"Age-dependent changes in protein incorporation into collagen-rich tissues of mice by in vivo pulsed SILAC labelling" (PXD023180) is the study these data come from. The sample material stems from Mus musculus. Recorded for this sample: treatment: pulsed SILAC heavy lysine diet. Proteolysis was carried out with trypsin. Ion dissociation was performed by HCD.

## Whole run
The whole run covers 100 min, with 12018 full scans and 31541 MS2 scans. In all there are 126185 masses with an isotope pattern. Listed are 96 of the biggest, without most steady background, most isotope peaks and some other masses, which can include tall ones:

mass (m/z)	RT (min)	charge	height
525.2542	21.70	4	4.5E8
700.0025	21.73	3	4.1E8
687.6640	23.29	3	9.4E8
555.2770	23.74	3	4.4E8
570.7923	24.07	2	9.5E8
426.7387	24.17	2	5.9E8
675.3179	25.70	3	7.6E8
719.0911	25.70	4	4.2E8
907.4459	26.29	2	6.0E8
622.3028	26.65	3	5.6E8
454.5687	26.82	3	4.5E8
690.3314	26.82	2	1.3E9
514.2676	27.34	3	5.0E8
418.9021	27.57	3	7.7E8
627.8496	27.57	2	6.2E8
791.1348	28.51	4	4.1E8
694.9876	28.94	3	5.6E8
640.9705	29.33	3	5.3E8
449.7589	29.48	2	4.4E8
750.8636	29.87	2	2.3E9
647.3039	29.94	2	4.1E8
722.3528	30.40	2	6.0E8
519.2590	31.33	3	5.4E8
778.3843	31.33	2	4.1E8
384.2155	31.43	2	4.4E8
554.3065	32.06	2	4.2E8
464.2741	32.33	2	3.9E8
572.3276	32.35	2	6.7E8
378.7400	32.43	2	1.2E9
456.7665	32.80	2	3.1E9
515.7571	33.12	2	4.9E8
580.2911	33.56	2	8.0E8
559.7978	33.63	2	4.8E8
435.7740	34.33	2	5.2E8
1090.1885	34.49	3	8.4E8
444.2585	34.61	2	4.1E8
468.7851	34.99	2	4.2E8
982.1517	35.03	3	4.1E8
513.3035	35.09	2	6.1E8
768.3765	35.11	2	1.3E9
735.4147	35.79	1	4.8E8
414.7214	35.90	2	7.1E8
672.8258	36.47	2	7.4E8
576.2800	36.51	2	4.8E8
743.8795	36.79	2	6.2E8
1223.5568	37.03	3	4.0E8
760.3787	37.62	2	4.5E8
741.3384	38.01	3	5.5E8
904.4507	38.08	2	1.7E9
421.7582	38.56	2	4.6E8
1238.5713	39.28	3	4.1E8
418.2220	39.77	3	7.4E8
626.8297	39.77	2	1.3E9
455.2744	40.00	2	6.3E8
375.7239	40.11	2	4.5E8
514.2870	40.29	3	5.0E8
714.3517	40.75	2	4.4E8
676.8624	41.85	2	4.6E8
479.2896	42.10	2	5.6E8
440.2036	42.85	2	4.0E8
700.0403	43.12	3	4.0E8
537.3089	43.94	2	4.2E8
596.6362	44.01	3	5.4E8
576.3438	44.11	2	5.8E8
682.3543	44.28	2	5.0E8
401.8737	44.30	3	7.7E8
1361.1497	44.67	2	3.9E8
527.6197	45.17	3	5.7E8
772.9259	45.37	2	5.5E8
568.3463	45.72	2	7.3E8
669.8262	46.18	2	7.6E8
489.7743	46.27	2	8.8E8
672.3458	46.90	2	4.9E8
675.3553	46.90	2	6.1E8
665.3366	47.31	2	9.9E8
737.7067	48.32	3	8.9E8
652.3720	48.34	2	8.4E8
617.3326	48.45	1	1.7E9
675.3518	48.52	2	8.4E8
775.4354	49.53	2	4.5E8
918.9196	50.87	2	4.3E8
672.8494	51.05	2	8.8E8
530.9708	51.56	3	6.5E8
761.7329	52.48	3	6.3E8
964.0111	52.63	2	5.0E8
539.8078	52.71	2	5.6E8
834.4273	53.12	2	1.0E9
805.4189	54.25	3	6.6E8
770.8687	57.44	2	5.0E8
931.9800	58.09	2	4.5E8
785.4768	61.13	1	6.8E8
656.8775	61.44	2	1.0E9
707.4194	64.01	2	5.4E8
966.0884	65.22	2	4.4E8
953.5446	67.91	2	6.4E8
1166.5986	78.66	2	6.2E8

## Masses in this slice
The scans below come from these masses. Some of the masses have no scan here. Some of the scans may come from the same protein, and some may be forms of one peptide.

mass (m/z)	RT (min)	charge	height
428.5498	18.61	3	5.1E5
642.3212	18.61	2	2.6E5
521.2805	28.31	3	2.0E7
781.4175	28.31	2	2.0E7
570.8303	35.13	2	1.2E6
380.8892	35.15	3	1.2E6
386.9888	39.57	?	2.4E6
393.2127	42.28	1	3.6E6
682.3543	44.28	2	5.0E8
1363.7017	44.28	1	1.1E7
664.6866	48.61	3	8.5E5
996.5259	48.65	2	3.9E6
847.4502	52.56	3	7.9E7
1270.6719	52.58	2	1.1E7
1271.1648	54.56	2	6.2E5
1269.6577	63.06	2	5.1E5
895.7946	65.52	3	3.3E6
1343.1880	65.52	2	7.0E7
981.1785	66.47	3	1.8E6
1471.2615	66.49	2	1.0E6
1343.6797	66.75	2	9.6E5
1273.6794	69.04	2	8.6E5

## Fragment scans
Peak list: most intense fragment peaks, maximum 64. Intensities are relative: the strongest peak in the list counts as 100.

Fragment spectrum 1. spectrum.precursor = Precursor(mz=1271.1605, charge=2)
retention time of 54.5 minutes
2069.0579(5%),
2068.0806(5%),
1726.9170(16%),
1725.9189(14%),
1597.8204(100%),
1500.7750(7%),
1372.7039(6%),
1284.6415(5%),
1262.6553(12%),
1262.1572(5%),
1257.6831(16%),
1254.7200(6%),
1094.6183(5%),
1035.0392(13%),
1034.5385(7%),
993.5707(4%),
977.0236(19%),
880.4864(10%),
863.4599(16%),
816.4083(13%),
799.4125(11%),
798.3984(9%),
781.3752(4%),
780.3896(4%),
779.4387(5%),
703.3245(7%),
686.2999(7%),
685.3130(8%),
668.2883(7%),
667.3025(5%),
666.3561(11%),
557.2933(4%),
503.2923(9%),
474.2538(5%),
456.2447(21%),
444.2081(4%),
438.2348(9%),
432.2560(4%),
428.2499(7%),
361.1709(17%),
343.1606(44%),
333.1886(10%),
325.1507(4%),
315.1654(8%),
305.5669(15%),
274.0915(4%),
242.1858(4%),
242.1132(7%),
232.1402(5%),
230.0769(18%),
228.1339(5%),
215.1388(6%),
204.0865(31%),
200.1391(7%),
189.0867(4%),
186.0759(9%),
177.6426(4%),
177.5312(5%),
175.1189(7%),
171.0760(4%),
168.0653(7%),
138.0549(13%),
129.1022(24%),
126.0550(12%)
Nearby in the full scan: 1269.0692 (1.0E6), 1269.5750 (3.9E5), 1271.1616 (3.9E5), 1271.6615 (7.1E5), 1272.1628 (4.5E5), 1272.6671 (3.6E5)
Annotated peaks:
171.0760: b2-H2O
175.1189: y1
189.0867: b2
200.1391: internal NI-CO
215.1388: internal TI
228.1339: internal NI
230.0769: internal N(+0.98)N
232.1402: y2
242.1132: b3-H2O
242.1858: internal IK
333.1886: y3
343.1606: b4-H2O
361.1709: b4
432.2560: y4
444.2081: internal TIN(+0.98)N
456.2447: b5-H2O
474.2538: b5
503.2923: y5
666.3561: y6
685.3130: b7-H2O
686.2999: b7-NH3
703.3245: b7
779.4387: y7
798.3984: b8-H2O
799.4125: y15^2
816.4083: b8
863.4599: y16^2
880.4864: y8
977.0236: y18^2
993.5707: y9
1034.5385: y19^2
1035.0392: y19^2+i
1094.6183: y10
1257.6831: y11
1262.1572: precursor-H2O^2
1262.6553: precursor-NH3^2
1284.6415: b13
1372.7039: y12
1500.7750: y14
1597.8204: y15
1725.9189: y16
1726.9170: y16+i
2068.0806: y19
2069.0579: y19+i
Candidates, best first:
* STATIN(+0.98)NIKPGADYTITLYAVTGR, uncertain
* STATINN(+0.98)IKPGADYTITLYAVTGR, uncertain
Too few site-determining ions to place the modification firmly.
Source protein: Fibronectin (Fn1, P11276)

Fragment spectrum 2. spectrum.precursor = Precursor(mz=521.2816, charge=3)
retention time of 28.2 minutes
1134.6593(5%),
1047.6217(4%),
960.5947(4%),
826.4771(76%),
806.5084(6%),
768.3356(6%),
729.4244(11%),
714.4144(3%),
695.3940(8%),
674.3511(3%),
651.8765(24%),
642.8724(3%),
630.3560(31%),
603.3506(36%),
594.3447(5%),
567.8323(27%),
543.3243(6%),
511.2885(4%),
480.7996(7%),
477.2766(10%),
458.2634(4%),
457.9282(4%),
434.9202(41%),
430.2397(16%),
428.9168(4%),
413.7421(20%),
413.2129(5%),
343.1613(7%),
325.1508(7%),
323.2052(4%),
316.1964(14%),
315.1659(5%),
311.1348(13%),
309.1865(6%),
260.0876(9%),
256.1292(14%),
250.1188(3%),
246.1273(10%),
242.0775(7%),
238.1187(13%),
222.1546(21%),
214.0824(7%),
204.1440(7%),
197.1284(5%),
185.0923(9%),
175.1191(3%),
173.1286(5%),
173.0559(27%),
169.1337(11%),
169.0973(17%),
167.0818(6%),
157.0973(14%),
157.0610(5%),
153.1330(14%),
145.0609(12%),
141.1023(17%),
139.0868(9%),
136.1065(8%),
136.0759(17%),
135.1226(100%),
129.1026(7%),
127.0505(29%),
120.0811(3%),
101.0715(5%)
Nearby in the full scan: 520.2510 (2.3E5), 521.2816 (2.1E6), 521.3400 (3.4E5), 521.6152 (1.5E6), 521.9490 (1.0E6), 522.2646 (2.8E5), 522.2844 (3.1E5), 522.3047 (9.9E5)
Annotated peaks:
135.1226: y1-H2O
136.0759: imm(Y)
136.1065: y1-NH3
141.1023: internal PA-CO
145.0609: a2
153.1330: y1
157.0973: internal SP-CO
167.0818: internal SP-H2O
169.0973: internal PA
169.1337: internal PV-CO
173.0559: b2
185.0923: internal SP
197.1284: internal PV
204.1440: internal SK(+6.02)-H2O
222.1546: internal SK(+6.02)
238.1187: internal SPA-H2O
242.0775: b3-H2O
256.1292: internal SPA
260.0876: b3
309.1865: internal SSK(+6.02)
315.1659: internal SIN
316.1964: y2
343.1613: internal SPAS
413.2129: y3-NH3
413.7421: y7^2
430.2397: y3
434.9202: y12^3
477.2766: internal PASSK(+6.02)
480.7996: y8^2
511.2885: internal PVSIN
543.3243: y4
567.8323: y10^2
594.3447: y11-H2O^2
603.3506: y11^2
630.3560: y5
642.8724: y12-H2O^2
651.8765: y12^2
674.3511: internal PVSINY
695.3940: y13^2
729.4244: y6
826.4771: y7
960.5947: y8
1047.6217: y9
1134.6593: y10
Candidates, best first:
* GDSPASSK(+6.02)PVSINYK(+6.02), secure
Source protein: Fibronectin (Fn1, P11276)

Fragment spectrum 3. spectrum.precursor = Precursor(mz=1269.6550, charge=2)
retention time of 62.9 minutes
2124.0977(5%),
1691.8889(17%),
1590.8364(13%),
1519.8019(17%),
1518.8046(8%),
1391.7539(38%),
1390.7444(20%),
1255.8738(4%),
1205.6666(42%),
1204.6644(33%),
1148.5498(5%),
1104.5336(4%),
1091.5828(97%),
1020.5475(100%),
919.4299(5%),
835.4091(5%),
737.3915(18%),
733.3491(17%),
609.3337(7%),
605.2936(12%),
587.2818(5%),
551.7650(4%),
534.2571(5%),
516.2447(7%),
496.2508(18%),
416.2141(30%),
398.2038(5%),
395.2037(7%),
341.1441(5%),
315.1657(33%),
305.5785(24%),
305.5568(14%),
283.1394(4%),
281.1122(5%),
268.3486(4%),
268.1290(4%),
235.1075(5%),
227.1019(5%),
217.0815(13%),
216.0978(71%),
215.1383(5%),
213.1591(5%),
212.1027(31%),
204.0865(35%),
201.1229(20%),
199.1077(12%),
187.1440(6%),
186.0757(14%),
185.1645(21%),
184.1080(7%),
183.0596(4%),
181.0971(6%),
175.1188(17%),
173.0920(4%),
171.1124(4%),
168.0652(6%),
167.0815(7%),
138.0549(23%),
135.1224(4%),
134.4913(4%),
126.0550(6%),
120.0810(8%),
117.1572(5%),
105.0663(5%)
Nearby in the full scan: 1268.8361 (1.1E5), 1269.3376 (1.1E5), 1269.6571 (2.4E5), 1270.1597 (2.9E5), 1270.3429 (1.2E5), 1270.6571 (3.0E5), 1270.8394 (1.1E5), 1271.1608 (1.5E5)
Annotated peaks:
120.0810: imm(F)
171.1124: internal TP-CO
173.0920: internal TA
175.1188: y1
181.0971: internal TP-H2O
187.1440: internal LT-CO
199.1077: internal TP
201.1229: internal VT
215.1383: internal LT
216.0978: b2
235.1075: internal SF
315.1657: b3
395.2037: y3
398.2038: b4-H2O
416.2141: b4
496.2508: y4
534.2571: internal PTSFT
605.2936: internal PTSFTA
609.3337: y5
737.3915: y6
1020.5475: y9
1091.5828: y10
1148.5498: b11
1204.6644: y11
1205.6666: y11+i
1390.7444: y12
Candidates, best first:
* SQVTPTSFTAQWIAPSVQLTGYR, secure
Source protein: Fibronectin (Fn1, P11276)

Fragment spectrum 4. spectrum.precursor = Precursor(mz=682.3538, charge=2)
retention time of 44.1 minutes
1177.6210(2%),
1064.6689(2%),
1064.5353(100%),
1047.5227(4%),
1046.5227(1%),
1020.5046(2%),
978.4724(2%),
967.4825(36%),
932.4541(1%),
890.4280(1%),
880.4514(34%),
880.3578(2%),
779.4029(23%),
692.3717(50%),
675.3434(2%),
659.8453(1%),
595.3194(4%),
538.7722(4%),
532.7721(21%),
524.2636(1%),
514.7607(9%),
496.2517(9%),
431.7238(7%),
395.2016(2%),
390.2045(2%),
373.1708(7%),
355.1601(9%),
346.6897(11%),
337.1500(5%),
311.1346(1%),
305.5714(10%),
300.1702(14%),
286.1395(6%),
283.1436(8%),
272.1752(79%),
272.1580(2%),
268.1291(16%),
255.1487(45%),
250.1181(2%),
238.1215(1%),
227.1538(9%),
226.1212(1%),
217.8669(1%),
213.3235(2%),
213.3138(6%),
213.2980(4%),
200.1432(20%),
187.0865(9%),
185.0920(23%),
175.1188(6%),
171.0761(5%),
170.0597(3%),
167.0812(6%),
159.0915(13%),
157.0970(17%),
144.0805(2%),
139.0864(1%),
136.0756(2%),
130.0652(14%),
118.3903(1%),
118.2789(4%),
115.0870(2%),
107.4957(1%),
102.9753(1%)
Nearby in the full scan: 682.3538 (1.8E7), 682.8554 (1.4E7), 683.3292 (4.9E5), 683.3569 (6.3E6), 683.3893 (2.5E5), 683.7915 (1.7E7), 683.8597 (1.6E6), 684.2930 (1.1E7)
Annotated peaks:
136.0756: imm(Y)
157.0970: internal PS-CO
159.0915: imm(W)
167.0812: internal PS-H2O
175.1188: y1
185.0920: internal PS
268.1291: internal PST-H2O
272.1752: a2
286.1395: internal PST
300.1702: b2
346.6897: y6^2
373.1708: internal PSTS
390.2045: y7^2
395.2016: y3
431.7238: y8-H2O^2
496.2517: y4
524.2636: y10-NH3^2
532.7721: y10^2
595.3194: y5
675.3434: y6-NH3
692.3717: y6
779.4029: y7
880.4514: y8
967.4825: y9
1046.5227: y10-H2O
1064.5353: y10
1177.6210: y11
Candidates, best first:
* WLPSTSPVTGYR, secure
Source protein: Fibronectin (Fn1, P11276)

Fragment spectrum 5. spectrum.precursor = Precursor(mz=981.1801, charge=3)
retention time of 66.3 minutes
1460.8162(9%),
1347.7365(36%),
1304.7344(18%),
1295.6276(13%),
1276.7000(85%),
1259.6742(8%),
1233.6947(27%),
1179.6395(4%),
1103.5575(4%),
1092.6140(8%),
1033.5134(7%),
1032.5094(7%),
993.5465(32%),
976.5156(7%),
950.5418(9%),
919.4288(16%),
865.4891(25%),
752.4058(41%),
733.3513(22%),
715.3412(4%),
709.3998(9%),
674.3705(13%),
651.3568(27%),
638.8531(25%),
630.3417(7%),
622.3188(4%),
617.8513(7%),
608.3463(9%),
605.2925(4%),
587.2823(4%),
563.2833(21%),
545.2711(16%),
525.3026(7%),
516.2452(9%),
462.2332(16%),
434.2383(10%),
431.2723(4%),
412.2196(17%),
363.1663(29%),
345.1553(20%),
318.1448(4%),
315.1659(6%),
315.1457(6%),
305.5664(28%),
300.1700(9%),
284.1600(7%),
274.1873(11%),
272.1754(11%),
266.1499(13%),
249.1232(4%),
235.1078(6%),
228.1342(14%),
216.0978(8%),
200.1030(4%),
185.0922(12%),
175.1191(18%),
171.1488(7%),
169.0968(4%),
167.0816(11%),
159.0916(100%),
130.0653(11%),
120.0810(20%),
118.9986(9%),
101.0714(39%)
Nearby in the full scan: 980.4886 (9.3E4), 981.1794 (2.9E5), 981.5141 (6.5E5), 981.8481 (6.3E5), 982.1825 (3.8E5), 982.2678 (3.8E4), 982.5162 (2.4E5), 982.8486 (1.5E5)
Annotated peaks:
101.0714: imm(Q)
120.0810: imm(F)
159.0916: imm(W)
167.0816: internal PS-H2O
169.0968: internal AP
175.1191: y1
185.0922: internal PS
200.1030: internal AQ
216.0978: internal SQ
228.1342: internal QV
235.1078: b2
249.1232: internal FT
266.1499: internal PSV-H2O
272.1754: internal WI-CO
274.1873: y2
284.1600: internal PSV
300.1700: internal WI
315.1457: internal QW
315.1659: internal SQV
345.1553: b3-H2O
363.1663: b3
412.2196: internal PSVQ
431.2723: y3
434.2383: a4
462.2332: b4
525.3026: internal PSVQL
545.2711: b5-H2O
563.2833: b5
605.2925: internal PTSFTA
630.3417: y11-NH3^2
638.8531: y11^2
651.3568: y5
674.3705: y12^2
752.4058: y6
865.4891: y7
976.5156: y8-NH3
993.5465: y8
1092.6140: y9
1179.6395: y10
1259.6742: y11-NH3
1276.7000: y11
1295.6276: b12
1347.7365: y12
1460.8162: y13
Candidates, best first:
* FSQVTPTSFTAQWIAPSVQLTGYR(+0.98)VR, probable
Source protein: Fibronectin (Fn1, P11276)

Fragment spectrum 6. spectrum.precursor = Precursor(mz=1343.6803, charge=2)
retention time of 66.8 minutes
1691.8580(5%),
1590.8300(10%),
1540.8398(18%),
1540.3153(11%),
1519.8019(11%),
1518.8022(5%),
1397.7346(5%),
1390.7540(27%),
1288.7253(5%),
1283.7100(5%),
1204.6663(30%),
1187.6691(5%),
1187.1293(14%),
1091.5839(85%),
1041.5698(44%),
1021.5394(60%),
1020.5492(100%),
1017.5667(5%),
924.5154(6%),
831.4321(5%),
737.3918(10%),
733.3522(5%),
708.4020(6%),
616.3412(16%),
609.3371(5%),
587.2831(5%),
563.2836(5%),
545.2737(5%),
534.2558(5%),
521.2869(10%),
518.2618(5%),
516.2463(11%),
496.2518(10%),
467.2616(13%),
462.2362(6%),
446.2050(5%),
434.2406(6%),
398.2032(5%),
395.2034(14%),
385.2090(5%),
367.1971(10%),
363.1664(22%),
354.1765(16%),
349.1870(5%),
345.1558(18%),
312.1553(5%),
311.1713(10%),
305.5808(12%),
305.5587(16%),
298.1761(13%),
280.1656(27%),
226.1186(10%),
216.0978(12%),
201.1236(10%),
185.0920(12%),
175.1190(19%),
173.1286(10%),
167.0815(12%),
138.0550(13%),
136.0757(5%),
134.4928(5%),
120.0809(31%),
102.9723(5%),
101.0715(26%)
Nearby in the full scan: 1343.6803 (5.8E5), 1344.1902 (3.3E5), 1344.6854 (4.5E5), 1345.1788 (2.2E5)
Against scan 5, the neutral mass is about 255.17 Da lighter. The peaks in common include scan 5's b3, b4, b5 and y1.
Annotated peaks:
101.0715: imm(Q)
120.0809: imm(F)
136.0757: imm(Y)
167.0815: internal PS-H2O
173.1286: internal VT-CO
175.1190: y1
185.0920: internal PS
201.1236: internal VT
216.0978: internal SQ
280.1656: internal VTP-H2O
298.1761: internal VTP
345.1558: b3-H2O
363.1664: b3
395.2034: y3
434.2406: a4
462.2362: b4
496.2518: y4
534.2558: internal PTSFT
545.2737: b5-H2O
563.2836: b5
609.3371: y5
737.3918: y6
1020.5492: y9
1021.5394: y9+i
1091.5839: y10
1204.6663: y11
1390.7540: y12
1519.8019: y13
1590.8300: y14
Candidates, best first:
* FSQVTPTSFTAQ(+0.98)WIAPSVQLTGYR, probable
Source protein: Fibronectin (Fn1, P11276)

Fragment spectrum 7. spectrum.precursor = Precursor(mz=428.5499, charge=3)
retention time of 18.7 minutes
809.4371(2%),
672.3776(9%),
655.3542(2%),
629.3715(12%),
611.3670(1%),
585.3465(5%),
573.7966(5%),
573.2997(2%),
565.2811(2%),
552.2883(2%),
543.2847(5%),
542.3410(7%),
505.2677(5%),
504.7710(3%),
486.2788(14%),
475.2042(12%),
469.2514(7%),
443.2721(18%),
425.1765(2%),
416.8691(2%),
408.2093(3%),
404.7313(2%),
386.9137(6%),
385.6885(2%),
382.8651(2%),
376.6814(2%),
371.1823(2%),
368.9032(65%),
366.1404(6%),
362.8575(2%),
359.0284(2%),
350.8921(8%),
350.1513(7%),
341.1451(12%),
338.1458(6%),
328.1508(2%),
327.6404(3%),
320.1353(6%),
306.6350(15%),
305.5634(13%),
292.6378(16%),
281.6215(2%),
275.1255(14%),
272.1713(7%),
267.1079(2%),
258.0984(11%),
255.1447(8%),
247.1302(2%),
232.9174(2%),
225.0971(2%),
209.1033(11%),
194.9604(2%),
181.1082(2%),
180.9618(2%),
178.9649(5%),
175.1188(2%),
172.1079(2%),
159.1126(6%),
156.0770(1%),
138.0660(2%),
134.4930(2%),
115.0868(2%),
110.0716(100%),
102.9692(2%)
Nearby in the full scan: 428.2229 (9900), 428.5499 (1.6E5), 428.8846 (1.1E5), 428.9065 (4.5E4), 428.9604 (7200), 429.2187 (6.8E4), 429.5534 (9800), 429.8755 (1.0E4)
Annotated peaks:
110.0716: imm(H)
138.0660: b2^2
175.1188: y1
181.1082: internal HA-CO
209.1033: internal HA
225.0971: internal HS
247.1302: a2
255.1447: y2-NH3
267.1079: internal EH
272.1713: y2
275.1255: b2
306.6350: b5^2
320.1353: internal HAE-H2O
328.1508: b3-H2O
338.1458: internal HAE
341.1451: b6-H2O^2
350.1513: b6^2
382.8651: y10^3
425.1765: internal AEHS
469.2514: y4-NH3
475.2042: b4
486.2788: y4
565.2811: y10-NH3^2
573.7966: y10^2
585.3465: y5
655.3542: y6-NH3
672.3776: y6
809.4371: y7
Candidates, best first:
* HHAEHSVGR(+0.98)PR, probable
Source protein: Fibronectin (Fn1, P11276)

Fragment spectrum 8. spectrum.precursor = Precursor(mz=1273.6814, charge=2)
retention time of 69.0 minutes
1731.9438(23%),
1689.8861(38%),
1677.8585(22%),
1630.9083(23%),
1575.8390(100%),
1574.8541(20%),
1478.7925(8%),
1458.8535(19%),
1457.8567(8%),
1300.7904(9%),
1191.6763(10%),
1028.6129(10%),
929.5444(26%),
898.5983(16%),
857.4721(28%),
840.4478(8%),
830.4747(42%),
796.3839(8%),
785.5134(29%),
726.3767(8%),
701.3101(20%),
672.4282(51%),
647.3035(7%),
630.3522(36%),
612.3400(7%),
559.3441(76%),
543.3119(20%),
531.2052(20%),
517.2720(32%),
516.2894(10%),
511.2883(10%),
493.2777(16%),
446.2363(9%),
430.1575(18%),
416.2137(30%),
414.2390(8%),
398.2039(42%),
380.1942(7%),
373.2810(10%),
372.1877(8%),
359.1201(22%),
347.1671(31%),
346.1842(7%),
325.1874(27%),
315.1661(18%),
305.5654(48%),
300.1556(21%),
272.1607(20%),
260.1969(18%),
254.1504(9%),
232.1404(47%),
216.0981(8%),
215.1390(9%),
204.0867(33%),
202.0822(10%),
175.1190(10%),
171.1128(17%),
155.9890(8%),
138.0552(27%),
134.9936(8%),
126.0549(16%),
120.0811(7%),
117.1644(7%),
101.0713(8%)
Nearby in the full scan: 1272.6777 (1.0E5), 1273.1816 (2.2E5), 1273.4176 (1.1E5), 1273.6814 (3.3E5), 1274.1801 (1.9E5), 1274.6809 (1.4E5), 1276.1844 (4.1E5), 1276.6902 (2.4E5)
Annotated peaks:
171.1128: internal AV
175.1190: y1
202.0822: b2
215.1390: internal IT
216.0981: internal TN
232.1404: y2
315.1661: b3
325.1874: internal LNP
347.1671: y3
398.2039: b4-H2O
416.2137: b4
446.2363: y4
511.2883: b5-H2O
517.2720: y5
612.3400: b6-H2O
630.3522: b6
647.3035: internal PGTEYV
726.3767: b7-H2O
830.4747: y8
840.4478: b8-NH3
857.4721: b8
929.5444: y9
1028.6129: y10
1191.6763: y11
1478.7925: y14
1575.8390: y15
1689.8861: y16
Candidates, best first:
* NSITLTNLNPGTEYVVSIIAVN(+0.98)GR, secure
Source protein: Fibronectin (Fn1, P11276)

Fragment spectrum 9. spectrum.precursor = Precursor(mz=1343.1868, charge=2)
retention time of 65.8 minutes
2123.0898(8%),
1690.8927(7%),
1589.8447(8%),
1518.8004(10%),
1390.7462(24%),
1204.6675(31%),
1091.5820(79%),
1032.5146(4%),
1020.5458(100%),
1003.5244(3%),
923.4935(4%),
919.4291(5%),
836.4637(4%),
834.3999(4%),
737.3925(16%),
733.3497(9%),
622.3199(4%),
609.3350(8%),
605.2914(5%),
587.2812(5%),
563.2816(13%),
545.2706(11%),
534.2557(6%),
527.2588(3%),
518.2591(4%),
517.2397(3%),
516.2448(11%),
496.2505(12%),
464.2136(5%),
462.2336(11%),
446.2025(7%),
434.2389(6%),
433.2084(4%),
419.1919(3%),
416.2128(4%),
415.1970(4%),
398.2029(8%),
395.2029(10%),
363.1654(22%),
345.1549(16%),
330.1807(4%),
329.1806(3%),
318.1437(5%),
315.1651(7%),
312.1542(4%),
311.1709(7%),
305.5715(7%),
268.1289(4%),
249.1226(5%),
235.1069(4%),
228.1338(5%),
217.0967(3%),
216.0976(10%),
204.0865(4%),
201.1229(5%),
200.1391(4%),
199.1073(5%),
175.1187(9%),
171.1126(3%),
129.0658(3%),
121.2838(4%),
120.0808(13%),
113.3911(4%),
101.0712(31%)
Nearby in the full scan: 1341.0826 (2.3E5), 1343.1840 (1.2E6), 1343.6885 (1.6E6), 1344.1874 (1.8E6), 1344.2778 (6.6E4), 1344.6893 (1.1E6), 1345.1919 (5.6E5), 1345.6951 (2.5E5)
Compared with scan 6, the neutral mass is about 0.99 Da lighter. The peaks in common include scan 6's y3, y4, y5, y6, y9, y10, y11 and y12. Shifted by that mass: scan 6's y13 to 1518.8004, y14 to 1589.8447.
Annotated peaks:
101.0712: imm(Q)
120.0808: imm(F)
171.1126: internal TP-CO
175.1187: y1
199.1073: internal TP
200.1391: internal QV-CO
201.1229: internal VT
216.0976: internal SQ
217.0967: b2-H2O
228.1338: internal QV
235.1069: b2
249.1226: internal FT
311.1709: internal QVT-H2O
315.1651: internal SQV
329.1806: internal QVT
345.1549: b3-H2O
363.1654: b3
395.2029: y3
416.2128: internal SQVT
433.2084: internal PTSF
434.2389: a4
462.2336: b4
496.2505: y4
534.2557: internal PTSFT
545.2706: b5-H2O
563.2816: b5
605.2914: internal PTSFTA
609.3350: y5
737.3925: y6
836.4637: y7
923.4935: y8
1003.5244: y9-NH3
1020.5458: y9
1091.5820: y10
1204.6675: y11
1390.7462: y12
1518.8004: y13
1589.8447: y14
1690.8927: y15
2123.0898: y19
Candidates, best first:
* FSQVTPTSFTAQWIAPSVQLTGYR, secure
Source protein: Fibronectin (Fn1, P11276)

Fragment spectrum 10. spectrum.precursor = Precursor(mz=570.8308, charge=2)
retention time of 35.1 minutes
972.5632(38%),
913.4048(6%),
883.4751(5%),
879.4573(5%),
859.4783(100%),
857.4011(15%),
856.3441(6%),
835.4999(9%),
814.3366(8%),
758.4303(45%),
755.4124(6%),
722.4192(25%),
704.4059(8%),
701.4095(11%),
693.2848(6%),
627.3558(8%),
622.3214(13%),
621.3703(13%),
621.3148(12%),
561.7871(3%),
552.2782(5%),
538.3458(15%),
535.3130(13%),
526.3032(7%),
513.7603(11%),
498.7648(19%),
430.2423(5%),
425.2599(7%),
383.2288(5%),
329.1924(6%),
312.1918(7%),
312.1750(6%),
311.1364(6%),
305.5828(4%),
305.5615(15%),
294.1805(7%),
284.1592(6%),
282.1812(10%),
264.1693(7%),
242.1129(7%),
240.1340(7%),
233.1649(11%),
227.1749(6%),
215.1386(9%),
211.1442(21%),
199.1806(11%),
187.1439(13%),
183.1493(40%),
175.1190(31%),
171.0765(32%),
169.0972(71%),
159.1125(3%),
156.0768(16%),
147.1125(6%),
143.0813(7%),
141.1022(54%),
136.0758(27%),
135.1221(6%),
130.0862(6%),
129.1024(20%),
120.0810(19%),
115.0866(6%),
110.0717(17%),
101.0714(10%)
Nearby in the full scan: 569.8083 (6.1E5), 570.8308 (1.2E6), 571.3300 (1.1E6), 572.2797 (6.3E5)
Annotated peaks:
110.0717: imm(H)
136.0758: imm(Y)
141.1022: a2
156.0768: y1
169.0972: b2
183.1493: internal PI-CO
187.1439: internal IT-CO
199.1806: internal II-CO
211.1442: internal PI
215.1386: internal IT
227.1749: internal II
264.1693: b3-H2O
282.1812: b3
294.1805: internal PIT-H2O
312.1750: y2
312.1918: internal PIT
383.2288: b4
425.2599: y3
430.2423: y7^2
526.3032: y9-H2O^2
535.3130: y9^2
538.3458: y4
701.4095: y5
758.4303: y6
859.4783: y7
972.5632: y8
Candidates, best first:
* APITGYIIRH, secure
Source protein: Fibronectin (Fn1, P11276)

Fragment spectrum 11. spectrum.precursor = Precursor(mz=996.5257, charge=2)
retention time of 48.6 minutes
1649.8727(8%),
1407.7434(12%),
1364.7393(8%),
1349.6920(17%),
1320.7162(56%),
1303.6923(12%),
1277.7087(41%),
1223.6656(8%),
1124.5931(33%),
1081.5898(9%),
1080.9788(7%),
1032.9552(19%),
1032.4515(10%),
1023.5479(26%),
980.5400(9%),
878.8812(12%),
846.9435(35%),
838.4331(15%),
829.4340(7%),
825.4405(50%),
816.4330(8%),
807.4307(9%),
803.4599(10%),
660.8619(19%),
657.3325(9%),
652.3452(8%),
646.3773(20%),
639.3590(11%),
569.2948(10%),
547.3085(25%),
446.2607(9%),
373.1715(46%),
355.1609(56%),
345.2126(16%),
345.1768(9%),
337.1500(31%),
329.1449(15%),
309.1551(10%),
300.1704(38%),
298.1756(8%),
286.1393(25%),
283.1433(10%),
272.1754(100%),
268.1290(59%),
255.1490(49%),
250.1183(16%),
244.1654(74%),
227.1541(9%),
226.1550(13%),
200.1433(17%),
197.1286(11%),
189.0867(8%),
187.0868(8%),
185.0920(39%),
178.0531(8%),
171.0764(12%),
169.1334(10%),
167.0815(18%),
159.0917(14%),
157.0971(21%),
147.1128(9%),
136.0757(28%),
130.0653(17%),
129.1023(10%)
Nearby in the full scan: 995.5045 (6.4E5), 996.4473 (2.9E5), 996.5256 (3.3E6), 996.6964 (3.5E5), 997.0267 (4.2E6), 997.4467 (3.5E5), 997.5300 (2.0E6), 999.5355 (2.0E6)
Against scan 4, this peptide measures about 628.34 Da heavier. The peaks in common include scan 4's b2. Shifted by that mass: that scan's y1 to 803.4599 (y7 here), y3 to 1023.5479 (y9 here), y4 to 1124.5931 (y10 here), y5 to 1223.6656 (y11 here), y6 to 1320.7162 (y12 here).
Annotated peaks:
129.1023: y1-H2O
136.0757: imm(Y)
147.1128: y1
157.0971: internal PS-CO
159.0917: imm(W)
167.0815: internal PS-H2O
169.1334: internal PV-CO
171.0764: internal ST-H2O
185.0920: internal PS
189.0867: internal ST
197.1286: internal PV
226.1550: y2-H2O
244.1654: y2
268.1290: internal PST-H2O
272.1754: a2
286.1393: internal PST
298.1756: internal LPS
300.1704: b2
345.2126: y3
373.1715: internal PSTS
446.2607: y4
547.3085: y5
569.2948: internal PSTSPV
646.3773: y6
652.3452: y12-NH3^2
660.8619: y12^2
803.4599: y7
838.4331: y16-NH3^2
846.9435: y16^2
1023.5479: y9
1124.5931: y10
1223.6656: y11
1303.6923: y12-NH3
1320.7162: y12
1407.7434: y13
Candidates, best first:
* WLPSTSPVTGYR(+0.98)VTTTPK, probable
Source protein: Fibronectin (Fn1, P11276)

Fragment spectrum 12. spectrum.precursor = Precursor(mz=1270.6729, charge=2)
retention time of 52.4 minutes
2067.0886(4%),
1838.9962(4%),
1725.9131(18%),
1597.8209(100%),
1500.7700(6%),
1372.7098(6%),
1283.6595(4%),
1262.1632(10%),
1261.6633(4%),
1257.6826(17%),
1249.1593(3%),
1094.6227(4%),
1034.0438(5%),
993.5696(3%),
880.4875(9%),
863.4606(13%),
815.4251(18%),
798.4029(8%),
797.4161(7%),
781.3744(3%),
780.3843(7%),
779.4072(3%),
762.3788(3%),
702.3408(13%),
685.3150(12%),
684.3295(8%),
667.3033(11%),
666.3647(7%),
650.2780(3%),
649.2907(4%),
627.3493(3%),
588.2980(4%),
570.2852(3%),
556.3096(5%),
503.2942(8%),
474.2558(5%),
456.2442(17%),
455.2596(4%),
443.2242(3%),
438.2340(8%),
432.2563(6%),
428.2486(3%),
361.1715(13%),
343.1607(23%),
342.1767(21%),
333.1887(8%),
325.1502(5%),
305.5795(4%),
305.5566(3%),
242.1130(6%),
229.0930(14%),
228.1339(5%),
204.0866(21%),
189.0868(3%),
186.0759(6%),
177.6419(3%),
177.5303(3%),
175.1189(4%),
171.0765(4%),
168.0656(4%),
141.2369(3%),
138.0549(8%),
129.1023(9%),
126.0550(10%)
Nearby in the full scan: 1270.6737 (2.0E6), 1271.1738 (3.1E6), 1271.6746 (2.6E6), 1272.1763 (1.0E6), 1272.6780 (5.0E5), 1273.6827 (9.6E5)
Annotated peaks:
171.0765: b2-H2O
175.1189: y1
189.0868: b2
228.1339: internal IN
229.0930: internal NN
242.1130: b3-H2O
333.1887: y3
342.1767: internal INN
343.1607: b4-H2O
361.1715: b4
432.2563: y4
443.2242: internal TINN
455.2596: internal INNI
456.2442: b5-H2O
474.2558: b5
503.2942: y5
570.2852: b6-H2O
588.2980: b6
684.3295: b7-H2O
685.3150: b7-NH3
702.3408: b7
797.4161: b8-H2O
798.4029: b8-NH3
815.4251: b8
863.4606: y16^2
880.4875: y8
993.5696: y9
1034.0438: y19^2
1094.6227: y10
1257.6826: y11
1261.6633: precursor-H2O^2
1262.1632: precursor-NH3^2
1283.6595: b13
1372.7098: y12
1500.7700: y14
1597.8209: y15
1725.9131: y16
1838.9962: y17
2067.0886: y19
Candidates, best first:
* STATINNIKPGADYTITLYAVTGR, secure
Source protein: Fibronectin (Fn1, P11276)

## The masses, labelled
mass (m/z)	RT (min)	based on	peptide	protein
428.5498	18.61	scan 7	HHAEHSVGR(+0.98)PR	Fn1
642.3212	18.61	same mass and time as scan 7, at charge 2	HHAEHSVGR(+0.98)PR	Fn1
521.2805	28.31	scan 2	GDSPASSK(+6.02)PVSINYK(+6.02)	Fn1
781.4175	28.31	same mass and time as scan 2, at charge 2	GDSPASSK(+6.02)PVSINYK(+6.02)	Fn1
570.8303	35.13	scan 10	APITGYIIRH	Fn1
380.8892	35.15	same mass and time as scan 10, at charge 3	APITGYIIRH	Fn1
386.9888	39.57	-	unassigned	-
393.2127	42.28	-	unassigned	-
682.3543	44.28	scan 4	WLPSTSPVTGYR	Fn1
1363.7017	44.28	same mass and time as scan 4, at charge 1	WLPSTSPVTGYR	Fn1
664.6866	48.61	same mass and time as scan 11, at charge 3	WLPSTSPVTGYR(+0.98)VTTTPK	Fn1
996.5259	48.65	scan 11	WLPSTSPVTGYR(+0.98)VTTTPK	Fn1
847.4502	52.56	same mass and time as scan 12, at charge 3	STATINNIKPGADYTITLYAVTGR	Fn1
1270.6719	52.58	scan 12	STATINNIKPGADYTITLYAVTGR	Fn1
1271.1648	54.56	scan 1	STATIN(+0.98)NIKPGADYTITLYAVTGR (site uncertain)	Fn1
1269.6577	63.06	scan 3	SQVTPTSFTAQWIAPSVQLTGYR	Fn1
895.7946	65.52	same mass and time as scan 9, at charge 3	FSQVTPTSFTAQWIAPSVQLTGYR	Fn1
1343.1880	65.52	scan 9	FSQVTPTSFTAQWIAPSVQLTGYR	Fn1
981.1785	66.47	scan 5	FSQVTPTSFTAQWIAPSVQLTGYR(+0.98)VR	Fn1
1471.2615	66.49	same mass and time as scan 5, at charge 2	FSQVTPTSFTAQWIAPSVQLTGYR(+0.98)VR	Fn1
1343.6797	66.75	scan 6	FSQVTPTSFTAQ(+0.98)WIAPSVQLTGYR	Fn1
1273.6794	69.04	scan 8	NSITLTNLNPGTEYVVSIIAVN(+0.98)GR	Fn1

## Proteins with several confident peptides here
- Scans 1, 2, 3, 4, 5, 6, 7, 8, 9, 10, 11 and 12: 10 peptides of Fibronectin (Fn1, P11276). These scans cover residues 1473-1492, 1501-1524, 1591-1629, 1652-1669 and 1820-1845 of its 2477 residues.